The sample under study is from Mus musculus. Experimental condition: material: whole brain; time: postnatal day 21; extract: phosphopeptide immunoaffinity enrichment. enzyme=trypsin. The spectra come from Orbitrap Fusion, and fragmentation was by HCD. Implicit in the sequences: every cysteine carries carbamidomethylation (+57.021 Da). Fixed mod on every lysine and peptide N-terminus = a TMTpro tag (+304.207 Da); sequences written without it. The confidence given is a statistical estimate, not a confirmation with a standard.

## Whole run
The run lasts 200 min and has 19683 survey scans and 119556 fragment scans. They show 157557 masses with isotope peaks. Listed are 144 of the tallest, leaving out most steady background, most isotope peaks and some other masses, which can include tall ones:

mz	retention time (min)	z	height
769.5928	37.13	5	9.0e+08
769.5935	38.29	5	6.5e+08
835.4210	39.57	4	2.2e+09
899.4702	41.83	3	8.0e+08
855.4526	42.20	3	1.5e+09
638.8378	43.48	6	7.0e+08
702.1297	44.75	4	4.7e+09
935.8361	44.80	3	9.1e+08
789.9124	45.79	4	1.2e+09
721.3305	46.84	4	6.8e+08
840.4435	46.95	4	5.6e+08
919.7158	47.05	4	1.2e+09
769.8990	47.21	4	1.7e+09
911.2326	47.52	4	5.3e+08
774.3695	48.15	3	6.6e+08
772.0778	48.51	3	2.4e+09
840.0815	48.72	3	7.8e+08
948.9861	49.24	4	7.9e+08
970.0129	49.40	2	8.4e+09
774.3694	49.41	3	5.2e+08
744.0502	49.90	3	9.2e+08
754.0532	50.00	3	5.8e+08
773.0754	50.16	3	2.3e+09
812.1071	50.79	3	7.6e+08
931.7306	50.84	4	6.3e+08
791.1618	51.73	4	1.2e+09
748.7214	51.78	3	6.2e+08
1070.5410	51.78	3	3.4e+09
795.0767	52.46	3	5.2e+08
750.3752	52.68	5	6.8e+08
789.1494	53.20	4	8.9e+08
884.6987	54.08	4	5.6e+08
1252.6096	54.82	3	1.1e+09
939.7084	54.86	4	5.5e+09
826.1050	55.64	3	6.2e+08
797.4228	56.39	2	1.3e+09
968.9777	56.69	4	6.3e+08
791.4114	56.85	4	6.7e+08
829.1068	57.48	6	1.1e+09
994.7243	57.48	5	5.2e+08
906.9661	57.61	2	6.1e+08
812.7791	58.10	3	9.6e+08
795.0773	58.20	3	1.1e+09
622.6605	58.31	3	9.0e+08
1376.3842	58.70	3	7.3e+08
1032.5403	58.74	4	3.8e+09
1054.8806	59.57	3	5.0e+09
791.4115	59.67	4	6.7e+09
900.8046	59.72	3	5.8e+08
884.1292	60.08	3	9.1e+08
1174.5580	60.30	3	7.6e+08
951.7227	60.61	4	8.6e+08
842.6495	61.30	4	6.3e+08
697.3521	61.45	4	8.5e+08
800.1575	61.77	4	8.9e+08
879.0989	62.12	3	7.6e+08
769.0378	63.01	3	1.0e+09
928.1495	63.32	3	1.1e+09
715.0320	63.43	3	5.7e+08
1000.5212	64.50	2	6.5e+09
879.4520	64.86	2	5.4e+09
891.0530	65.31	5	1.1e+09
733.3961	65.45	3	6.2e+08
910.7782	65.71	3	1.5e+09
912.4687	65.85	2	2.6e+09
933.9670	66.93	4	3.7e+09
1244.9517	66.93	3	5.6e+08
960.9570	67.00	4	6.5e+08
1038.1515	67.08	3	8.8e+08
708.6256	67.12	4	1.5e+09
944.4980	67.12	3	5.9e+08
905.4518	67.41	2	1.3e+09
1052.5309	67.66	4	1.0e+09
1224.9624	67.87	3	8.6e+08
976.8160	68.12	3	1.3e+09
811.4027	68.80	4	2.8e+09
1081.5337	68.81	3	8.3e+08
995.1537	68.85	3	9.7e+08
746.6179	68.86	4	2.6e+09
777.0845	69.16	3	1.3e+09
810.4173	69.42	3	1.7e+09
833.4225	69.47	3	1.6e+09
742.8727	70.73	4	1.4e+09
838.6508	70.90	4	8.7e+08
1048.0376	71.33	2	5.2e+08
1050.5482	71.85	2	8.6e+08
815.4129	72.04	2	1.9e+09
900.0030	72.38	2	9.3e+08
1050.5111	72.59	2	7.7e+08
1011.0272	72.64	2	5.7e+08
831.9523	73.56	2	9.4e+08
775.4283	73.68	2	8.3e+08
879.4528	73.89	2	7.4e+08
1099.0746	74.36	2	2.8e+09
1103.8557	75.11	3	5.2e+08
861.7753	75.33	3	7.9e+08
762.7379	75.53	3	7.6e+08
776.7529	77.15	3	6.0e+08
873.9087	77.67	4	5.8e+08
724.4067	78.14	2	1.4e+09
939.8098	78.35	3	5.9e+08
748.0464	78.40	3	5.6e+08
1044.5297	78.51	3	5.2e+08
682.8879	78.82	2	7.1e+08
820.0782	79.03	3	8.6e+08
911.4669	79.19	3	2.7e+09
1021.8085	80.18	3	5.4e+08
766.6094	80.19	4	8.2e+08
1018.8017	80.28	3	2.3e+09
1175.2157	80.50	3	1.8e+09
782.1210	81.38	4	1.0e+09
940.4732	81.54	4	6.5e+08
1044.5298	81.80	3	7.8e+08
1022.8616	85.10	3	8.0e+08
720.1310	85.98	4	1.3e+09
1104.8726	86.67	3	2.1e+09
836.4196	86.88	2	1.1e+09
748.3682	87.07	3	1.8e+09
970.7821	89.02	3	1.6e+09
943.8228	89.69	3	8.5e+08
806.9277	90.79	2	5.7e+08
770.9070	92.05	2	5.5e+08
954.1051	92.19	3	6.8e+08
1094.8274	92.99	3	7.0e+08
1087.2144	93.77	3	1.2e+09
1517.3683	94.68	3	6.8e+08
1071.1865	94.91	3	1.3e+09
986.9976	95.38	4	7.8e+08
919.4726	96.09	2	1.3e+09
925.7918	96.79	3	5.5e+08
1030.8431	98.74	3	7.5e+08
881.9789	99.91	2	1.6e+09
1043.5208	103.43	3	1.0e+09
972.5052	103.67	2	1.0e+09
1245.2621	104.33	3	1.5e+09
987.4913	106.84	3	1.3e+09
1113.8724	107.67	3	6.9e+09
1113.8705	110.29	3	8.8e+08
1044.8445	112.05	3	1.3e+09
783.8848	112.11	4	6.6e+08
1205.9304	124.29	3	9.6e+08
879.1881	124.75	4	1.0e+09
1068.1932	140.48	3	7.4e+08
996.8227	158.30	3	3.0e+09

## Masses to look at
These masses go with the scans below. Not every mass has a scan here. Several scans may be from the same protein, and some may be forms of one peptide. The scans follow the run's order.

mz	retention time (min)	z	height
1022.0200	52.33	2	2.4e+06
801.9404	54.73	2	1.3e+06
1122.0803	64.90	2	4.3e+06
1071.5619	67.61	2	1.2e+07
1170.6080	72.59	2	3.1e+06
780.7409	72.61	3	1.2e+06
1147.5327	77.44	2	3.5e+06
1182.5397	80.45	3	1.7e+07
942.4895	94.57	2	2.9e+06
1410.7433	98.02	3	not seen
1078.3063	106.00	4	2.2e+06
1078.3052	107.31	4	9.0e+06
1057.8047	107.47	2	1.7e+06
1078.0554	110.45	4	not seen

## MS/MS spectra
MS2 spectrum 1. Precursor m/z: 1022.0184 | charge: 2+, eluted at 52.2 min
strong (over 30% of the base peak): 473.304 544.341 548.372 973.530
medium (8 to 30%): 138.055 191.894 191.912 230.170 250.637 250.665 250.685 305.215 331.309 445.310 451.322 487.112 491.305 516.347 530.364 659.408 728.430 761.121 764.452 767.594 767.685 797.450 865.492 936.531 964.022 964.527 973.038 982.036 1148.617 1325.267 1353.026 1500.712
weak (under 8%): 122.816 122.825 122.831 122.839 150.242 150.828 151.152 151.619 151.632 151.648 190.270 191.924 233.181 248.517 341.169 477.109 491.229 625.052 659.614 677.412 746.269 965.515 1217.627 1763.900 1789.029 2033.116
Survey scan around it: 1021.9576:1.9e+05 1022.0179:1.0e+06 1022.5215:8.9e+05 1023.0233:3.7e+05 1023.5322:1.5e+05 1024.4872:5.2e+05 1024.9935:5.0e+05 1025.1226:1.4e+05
Candidate: PAAPSS[+79.9663]PDATSEPK - very high, 98%
Matched peaks: y1 = 451.322, y2 = 548.372, y3 = 677.412, y4 = 764.452, y5 = 865.492, y6 = 936.531, y8 = 1148.617, b2 = 473.304, b3 = 544.341, b5 = 728.430, y2-H2O = 530.364, y3-H2O = 659.408, y9-H3PO4 = 1217.627, b6-H3PO4 = 797.450, a2 = 445.310, a3 = 516.347, precursor-H3PO4^2 = 973.038, cleaved tag = 305.215

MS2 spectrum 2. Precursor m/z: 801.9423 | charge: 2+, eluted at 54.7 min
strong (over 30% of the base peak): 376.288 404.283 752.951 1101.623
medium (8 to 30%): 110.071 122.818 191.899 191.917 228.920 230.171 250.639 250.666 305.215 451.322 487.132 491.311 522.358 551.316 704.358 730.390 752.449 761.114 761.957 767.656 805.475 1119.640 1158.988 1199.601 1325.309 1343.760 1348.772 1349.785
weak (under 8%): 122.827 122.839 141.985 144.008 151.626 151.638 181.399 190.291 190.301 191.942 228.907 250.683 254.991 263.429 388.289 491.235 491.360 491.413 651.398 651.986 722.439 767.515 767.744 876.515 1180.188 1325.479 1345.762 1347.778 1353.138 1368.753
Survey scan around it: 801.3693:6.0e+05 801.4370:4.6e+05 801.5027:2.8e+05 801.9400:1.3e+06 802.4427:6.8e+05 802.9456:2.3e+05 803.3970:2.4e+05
Candidate: VPQAT[+79.9663]AEAK - very high, 98%
Matched peaks: y1 = 451.322, y2 = 522.358, y3 = 651.398, y4 = 722.439, y8 = 1199.601, b1 = 404.283, y5-H3PO4 = 805.475, y6-H3PO4 = 876.515, y8-H3PO4 = 1101.623, y8-H3PO4^2 = 551.316, a1 = 376.288, precursor-H3PO4^2 = 752.951, cleaved tag = 305.215

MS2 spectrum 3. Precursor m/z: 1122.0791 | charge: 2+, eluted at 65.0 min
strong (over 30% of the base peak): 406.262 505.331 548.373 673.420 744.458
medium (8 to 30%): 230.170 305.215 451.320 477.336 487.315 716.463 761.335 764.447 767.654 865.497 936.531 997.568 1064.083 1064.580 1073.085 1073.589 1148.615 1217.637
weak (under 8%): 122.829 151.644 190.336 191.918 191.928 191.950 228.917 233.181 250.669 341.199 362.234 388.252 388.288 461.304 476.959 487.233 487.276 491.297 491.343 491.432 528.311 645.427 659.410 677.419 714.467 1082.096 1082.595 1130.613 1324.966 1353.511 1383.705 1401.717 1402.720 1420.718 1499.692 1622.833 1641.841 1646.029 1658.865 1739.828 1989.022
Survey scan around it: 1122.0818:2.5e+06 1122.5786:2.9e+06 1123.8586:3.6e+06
Compared with scan 1, this peptide measures about 200.12 Da heavier. The peaks in common include that scan's y1, y2, y3, y4, y5, y6 and y8. Shifted by that mass: scan 1's b2 to 673.420 (b4 here), b3 to 744.458 (b5 here).
Candidate: TVPAAPSS[+79.9663]PDATSEPK - high, 95%
Matched peaks: y1 = 451.320, y2 = 548.373, y3 = 677.419, y4 = 764.447, y5 = 865.497, y6 = 936.531, y8 = 1148.615, y11 = 1499.692, b1 = 406.262, b2 = 505.331, b4 = 673.420, b5 = 744.458, y3-H2O = 659.410, y9-H3PO4 = 1217.637, y11-H3PO4 = 1401.717, b2-H2O = 487.315, b8-H3PO4 = 997.568, a2 = 477.336, a4 = 645.427, a5 = 716.463, precursor-H3PO4^2 = 1073.085, cleaved tag = 305.215, precursor-H3PO4^2 isotope = 1073.589, y11-H3PO4 isotope = 1402.720

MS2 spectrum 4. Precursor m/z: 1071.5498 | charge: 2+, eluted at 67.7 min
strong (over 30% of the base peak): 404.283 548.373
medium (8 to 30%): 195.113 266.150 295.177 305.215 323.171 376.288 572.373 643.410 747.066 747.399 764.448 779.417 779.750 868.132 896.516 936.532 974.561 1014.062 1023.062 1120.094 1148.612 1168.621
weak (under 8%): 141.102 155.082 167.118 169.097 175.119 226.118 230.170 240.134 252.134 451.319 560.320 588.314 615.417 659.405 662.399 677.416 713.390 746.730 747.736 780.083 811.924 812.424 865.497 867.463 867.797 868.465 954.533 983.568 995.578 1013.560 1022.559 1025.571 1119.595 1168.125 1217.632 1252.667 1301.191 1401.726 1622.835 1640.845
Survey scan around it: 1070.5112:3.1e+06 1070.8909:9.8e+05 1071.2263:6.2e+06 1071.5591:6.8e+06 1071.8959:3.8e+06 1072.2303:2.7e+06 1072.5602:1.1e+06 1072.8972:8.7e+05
Relative to scan 1, this peptide measures about 99.06 Da heavier. Shared peaks include scan 1's y1, y2, y3, y4, y5, y6 and y8. Shifted by that mass: scan 1's b2 to 572.373 (b3 here), b3 to 643.410 (b4 here).
Candidate: VPAAPSS[+79.9663]PDATSEPK - high, 95% or VPAAPS[+79.9663]SPDATSEPK - very low, 5%
Matched peaks (best match): y1 = 451.319, y2 = 548.373, y3 = 677.416, y4 = 764.448, y5 = 865.497, y6 = 936.532, y8 = 1148.612, b1 = 404.283, b3 = 572.373, b4 = 643.410, y3-H2O = 659.405, y9-H3PO4 = 1217.632, y11-H3PO4 = 1401.726, y14-H3PO4 = 1640.845, b7-H3PO4 = 896.516, a1 = 376.288, a4 = 615.417, precursor-H3PO4^2 = 1022.559, int. PA-CO = 141.102, int. PA = 169.097, int. PAA = 240.134, cleaved tag = 305.215, precursor-H3PO4^2 isotope = 1023.062

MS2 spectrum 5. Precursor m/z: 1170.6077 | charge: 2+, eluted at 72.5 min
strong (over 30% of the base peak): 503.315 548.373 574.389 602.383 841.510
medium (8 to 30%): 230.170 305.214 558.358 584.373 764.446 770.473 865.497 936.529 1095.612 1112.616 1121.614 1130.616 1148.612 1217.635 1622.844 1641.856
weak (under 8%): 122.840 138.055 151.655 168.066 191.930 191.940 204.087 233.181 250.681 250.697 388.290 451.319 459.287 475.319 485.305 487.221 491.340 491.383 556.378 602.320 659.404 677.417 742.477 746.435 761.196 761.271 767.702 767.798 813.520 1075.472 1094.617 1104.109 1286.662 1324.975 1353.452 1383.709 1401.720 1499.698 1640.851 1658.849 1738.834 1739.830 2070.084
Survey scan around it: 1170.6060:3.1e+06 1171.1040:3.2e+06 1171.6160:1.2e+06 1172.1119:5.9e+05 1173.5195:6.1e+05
Compared with scan 3, the neutral mass is about 97.06 Da heavier. Shared peaks include that scan's y1, y2, y3, y4, y5, y6, y8 and y11. Moved by the same mass: that scan's b1 to 503.315 (b2 here), b2 to 602.383 (b3 here), b4 to 770.473 (b5 here), b5 to 841.510 (b6 here).
Candidate: PTVPAAPSS[+79.9663]PDATSEPK - high, 95%
Matched peaks: y1 = 451.319, y2 = 548.373, y3 = 677.417, y4 = 764.446, y5 = 865.497, y6 = 936.529, y8 = 1148.612, y11 = 1499.698, y14 = 1738.834, b2 = 503.315, b3 = 602.383, b5 = 770.473, b6 = 841.510, y3-H2O = 659.404, y4-H2O = 746.435, y9-H3PO4 = 1217.635, y11-H3PO4 = 1401.720, y14-H3PO4 = 1640.851, b2-H2O = 485.305, b3-H2O = 584.373, b9-H3PO4 = 1094.617, a2 = 475.319, a3 = 574.389, a5 = 742.477, a6 = 813.520, precursor-H3PO4^2 = 1121.614, cleaved tag = 305.214, b9-H3PO4 isotope = 1095.612, y14-H3PO4 isotope = 1641.856, y14 isotope = 1739.830

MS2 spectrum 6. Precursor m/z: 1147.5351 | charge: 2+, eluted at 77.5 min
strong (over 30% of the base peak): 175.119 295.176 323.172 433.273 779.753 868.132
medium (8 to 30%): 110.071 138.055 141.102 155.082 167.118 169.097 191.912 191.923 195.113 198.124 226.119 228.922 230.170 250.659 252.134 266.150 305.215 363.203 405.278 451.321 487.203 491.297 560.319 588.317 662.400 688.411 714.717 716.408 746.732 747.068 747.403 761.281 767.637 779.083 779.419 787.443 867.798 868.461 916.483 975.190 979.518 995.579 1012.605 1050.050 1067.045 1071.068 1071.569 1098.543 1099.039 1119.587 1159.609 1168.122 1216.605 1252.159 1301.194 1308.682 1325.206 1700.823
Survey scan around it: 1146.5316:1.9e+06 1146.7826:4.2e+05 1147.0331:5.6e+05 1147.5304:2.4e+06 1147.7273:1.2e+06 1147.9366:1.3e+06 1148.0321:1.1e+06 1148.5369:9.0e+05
Candidate: QPWAEPEEM[+15.9949]S[+79.9663]EEK - high, 90%
Matched peaks: y1 = 451.321, b1 = 433.273, b3 = 716.408, b4 = 787.443, b5 = 916.483, a1 = 405.278, a3 = 688.411, precursor-H3PO4^2 = 1098.543, cleaved tag = 305.215, precursor-H3PO4^2 isotope = 1099.039

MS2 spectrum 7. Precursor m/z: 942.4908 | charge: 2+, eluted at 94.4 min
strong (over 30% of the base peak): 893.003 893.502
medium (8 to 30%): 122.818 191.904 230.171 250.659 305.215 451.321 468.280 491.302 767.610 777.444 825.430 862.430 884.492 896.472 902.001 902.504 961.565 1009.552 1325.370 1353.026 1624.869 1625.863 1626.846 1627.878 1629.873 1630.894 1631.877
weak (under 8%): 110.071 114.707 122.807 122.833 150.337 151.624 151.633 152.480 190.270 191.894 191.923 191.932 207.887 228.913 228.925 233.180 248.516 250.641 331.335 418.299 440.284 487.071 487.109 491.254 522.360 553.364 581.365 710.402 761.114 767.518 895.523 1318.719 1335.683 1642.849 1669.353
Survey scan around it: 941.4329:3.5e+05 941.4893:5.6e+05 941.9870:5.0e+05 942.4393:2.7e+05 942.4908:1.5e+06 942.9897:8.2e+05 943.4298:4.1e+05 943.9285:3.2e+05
Candidate: YIEDAIGES[+79.9663]AK - very high, 99%
Matched peaks: y1 = 451.321, y2 = 522.360, b1 = 468.280, b2 = 581.365, b3 = 710.402, b4 = 825.430, b5 = 896.472, b6 = 1009.552, y5-H3PO4 = 777.444, y7-H3PO4 = 961.565, y10-H3PO4 = 1318.719, b10-H3PO4 = 1335.683, a1 = 440.284, a2 = 553.364, precursor-H3PO4^2 = 893.502, cleaved tag = 305.215

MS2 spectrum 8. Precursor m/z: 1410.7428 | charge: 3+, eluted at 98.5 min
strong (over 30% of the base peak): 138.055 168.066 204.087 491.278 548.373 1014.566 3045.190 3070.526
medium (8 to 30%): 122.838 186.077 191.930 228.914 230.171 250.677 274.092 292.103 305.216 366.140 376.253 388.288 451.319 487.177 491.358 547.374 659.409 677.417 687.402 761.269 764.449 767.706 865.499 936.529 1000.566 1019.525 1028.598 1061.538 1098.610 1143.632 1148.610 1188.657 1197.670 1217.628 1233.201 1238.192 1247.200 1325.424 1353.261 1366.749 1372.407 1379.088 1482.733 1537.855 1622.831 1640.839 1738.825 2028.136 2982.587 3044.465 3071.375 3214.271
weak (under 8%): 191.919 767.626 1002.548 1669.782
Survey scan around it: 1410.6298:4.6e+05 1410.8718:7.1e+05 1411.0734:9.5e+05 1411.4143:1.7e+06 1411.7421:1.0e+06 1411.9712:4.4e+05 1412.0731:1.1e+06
Candidate: ADPVLLN[+0.9840]NHSNLKPAPTVPAAPS[+79.9663]SPDATSEPK with an M+1 precursor - high, 90%
Matched peaks: y1 = 451.319, y2 = 548.373, y3 = 677.417, y4 = 764.449, y5 = 865.499, y6 = 936.529, y8 = 1148.610, y14 = 1738.825, b1 = 376.253, b2 = 491.278, b4 = 687.402, b7 = 1028.598, b10 = 1366.749, y3-H2O = 659.409, y9-H2O = 1217.628, y14-H3PO4 = 1640.839, y24-NH3 = 3070.526, cleaved tag = 305.216

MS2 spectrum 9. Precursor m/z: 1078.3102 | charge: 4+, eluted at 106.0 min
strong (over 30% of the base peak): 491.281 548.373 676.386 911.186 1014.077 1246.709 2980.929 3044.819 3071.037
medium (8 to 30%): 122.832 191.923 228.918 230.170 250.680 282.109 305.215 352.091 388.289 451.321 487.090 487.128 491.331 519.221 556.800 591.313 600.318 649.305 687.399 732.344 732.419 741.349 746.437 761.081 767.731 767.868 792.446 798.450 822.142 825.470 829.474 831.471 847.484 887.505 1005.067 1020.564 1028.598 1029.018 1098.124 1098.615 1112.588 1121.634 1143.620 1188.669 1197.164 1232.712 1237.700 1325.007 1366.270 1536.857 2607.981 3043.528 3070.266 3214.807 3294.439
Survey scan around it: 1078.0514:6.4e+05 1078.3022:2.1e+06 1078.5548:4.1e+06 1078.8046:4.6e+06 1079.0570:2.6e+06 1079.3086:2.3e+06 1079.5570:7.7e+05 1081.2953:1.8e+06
Candidate: ADPVLLNNHSNLKPAPTVPAAPSS[+79.9663]PDATS[+79.9663]EPK with an M+2 precursor - low, 45% or ADPVLLN[+0.9840]NHS[+79.9663]NLKPAPTVPAAPSSPDATS[+79.9663]EPK with an M+1 precursor - very low, 30%
Matched peaks (best match): y1 = 451.321, y2 = 548.373, b2 = 491.281, b4 = 687.399, y4-H3PO4 = 746.437, y5-H3PO4 = 847.484, y9-H3PO4^2 = 649.305, y11-H3PO4^2 = 741.349, int. PSS[+79.9663] = 352.091, cleaved tag = 305.215

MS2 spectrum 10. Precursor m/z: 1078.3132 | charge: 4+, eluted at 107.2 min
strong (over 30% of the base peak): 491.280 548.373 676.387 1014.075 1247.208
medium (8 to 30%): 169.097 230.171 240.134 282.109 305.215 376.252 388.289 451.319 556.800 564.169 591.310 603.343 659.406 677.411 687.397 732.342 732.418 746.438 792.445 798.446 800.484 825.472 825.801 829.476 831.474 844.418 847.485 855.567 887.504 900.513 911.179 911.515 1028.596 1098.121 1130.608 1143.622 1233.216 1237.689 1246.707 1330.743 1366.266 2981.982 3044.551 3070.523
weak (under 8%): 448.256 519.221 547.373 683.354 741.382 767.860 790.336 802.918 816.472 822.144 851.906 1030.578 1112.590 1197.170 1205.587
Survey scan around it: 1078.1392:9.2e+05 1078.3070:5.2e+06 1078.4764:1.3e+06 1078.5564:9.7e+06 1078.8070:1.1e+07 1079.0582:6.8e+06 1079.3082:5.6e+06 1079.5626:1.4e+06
Candidate: ADPVLLN[+0.9840]NHSNLKPAPTVPAAPS[+79.9663]SPDATS[+79.9663]EPK with an M+1 precursor - moderate, 70% or ADPVLLNNHSNLKPAPTVPAAPSS[+79.9663]PDATS[+79.9663]EPK with an M+2 precursor - very low, 15%
Matched peaks (best match): y1 = 451.319, y2 = 548.373, y3 = 677.411, y4 = 844.418, y11^2 = 790.336, b1 = 376.252, b2 = 491.280, b4 = 687.397, b5 = 800.484, b7 = 1028.596, y3-H2O = 659.406, y4-H3PO4 = 746.438, y5-H3PO4 = 847.485, y8-H3PO4 = 1130.608, b18-NH3^2 = 1237.689, int. PAA = 240.134, int. PS[+79.9663]SPD = 564.169, cleaved tag = 305.215

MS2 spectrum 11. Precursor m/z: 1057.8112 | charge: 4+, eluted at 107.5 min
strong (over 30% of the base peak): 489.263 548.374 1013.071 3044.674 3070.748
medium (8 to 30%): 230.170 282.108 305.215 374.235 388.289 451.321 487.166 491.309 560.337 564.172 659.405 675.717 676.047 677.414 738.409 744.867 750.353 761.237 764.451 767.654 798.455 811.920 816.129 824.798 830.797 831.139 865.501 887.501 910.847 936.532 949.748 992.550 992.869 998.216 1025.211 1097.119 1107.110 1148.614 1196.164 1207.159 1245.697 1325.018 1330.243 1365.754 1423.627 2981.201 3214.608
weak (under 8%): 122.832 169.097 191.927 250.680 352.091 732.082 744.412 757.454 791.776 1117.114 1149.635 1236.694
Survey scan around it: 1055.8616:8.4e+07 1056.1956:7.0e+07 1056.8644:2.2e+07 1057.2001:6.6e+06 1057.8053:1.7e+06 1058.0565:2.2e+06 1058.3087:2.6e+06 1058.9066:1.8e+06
Compared with scan 5, this peptide measures about 1888.01 Da heavier. The peaks in common include scan 5's y1, y2, y3, y4, y5, y6 and y8.
Candidate: ADPVLLNNHSNLKPAPTVPAAPSS[+79.9663]PDATSEPK - moderate, 70% or ADPVLLNNHSNLKPAPTVPAAPS[+79.9663]SPDATSEPK - very low, 15%
Matched peaks (best match): y1 = 451.321, y2 = 548.374, y3 = 677.414, y4 = 764.451, y5 = 865.501, y6 = 936.532, y8 = 1148.614, y11^2 = 750.353, b10 = 1365.754, b13^2 = 1013.071, b13^3 = 675.717, b15^2 = 1097.119, b17^2 = 1196.164, b18^2 = 1245.697, y3-H2O = 659.405, b18-H2O^2 = 1236.694, a3 = 560.337, int. PSS[+79.9663] = 352.091, int. PSS[+79.9663]PD = 564.172, cleaved tag = 305.215, b13^3 isotope = 676.047

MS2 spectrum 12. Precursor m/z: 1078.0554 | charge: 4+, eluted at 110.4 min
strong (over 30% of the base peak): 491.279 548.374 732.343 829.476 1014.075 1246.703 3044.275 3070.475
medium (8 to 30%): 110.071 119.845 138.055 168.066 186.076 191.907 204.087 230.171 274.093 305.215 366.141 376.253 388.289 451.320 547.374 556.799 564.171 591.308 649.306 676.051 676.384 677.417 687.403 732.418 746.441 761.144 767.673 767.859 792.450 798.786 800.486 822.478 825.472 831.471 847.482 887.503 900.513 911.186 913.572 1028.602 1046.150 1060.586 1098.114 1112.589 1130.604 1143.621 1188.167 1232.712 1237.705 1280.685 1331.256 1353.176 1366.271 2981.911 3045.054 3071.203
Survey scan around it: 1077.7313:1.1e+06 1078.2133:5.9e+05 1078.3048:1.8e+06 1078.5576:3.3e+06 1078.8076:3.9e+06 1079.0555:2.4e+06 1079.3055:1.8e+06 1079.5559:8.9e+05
Against scan 5, this peptide measures about 1968.99 Da heavier. Recurring here: that scan's y1, y2 and y3.
Candidate: ADPVLLN[+0.9840]NHSNLKPAPTVPAAPS[+79.9663]SPDATS[+79.9663]EPK - low, 50% or ADPVLLNNHSNLKPAPTVPAAPSS[+79.9663]PDATS[+79.9663]EPK with an M+1 precursor - very low, 30%
Matched peaks (best match): y1 = 451.320, y2 = 548.374, y3 = 677.417, b1 = 376.253, b2 = 491.279, b4 = 687.403, b5 = 800.486, b6 = 913.572, b7 = 1028.602, y4-H3PO4 = 746.441, y5-H3PO4 = 847.482, y8-H3PO4 = 1130.604, y9-H2O^2 = 649.306, b17-NH3^2 = 1188.167, b18-NH3^2 = 1237.705, int. PS[+79.9663]SPD = 564.171, H immonium = 110.071, cleaved tag = 305.215

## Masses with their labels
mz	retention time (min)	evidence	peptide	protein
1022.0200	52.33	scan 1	PAAPSS[+79.9663]PDATSEPK	Cend1
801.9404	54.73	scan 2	VPQAT[+79.9663]AEAK	Cend1
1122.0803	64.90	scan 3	TVPAAPSS[+79.9663]PDATSEPK	Cend1
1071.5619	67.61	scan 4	VPAAPSS[+79.9663]PDATSEPK (site uncertain)	Cend1
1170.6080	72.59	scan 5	PTVPAAPSS[+79.9663]PDATSEPK	Cend1
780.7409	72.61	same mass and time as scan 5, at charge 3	PTVPAAPSS[+79.9663]PDATSEPK	Cend1
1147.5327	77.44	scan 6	QPWAEPEEM[+15.9949]S[+79.9663]EEK	Slc17a7
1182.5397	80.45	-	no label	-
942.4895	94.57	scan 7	YIEDAIGES[+79.9663]AK	Slc17a7
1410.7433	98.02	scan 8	ADPVLLN[+0.9840]NHSNLKPAPTVPAAPS[+79.9663]SPDATSEPK with an M+1 precursor	Cend1
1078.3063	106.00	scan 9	ADPVLLNNHSNLKPAPTVPAAPSS[+79.9663]PDATS[+79.9663]EPK with an M+2 precursor (only a guess)	Cend1, if the peptide is right
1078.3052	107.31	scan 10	ADPVLLN[+0.9840]NHSNLKPAPTVPAAPS[+79.9663]SPDATS[+79.9663]EPK with an M+1 precursor (modification uncertain)	Cend1
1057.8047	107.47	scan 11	ADPVLLNNHSNLKPAPTVPAAPSS[+79.9663]PDATSEPK (site uncertain)	Cend1
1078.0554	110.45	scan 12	ADPVLLN[+0.9840]NHSNLKPAPTVPAAPS[+79.9663]SPDATS[+79.9663]EPK (uncertain)	Cend1, if the peptide is right

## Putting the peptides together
- Scans 1, 2, 3, 4, 5, 8, 10 and 11: 6 peptides of Cell cycle exit and neuronal differentiation protein 1 (Cend1, Q9JKC6). These scans cover residues 17-25 and 67-98 of its 149 residues. Scans 9 and 12 may belong here too.
- Scans 6 and 7: 2 peptides of Vesicular glutamate transporter 1 (Slc17a7, Q3TXX4). These scans cover residues 273-283 and 495-507 of its 560 residues.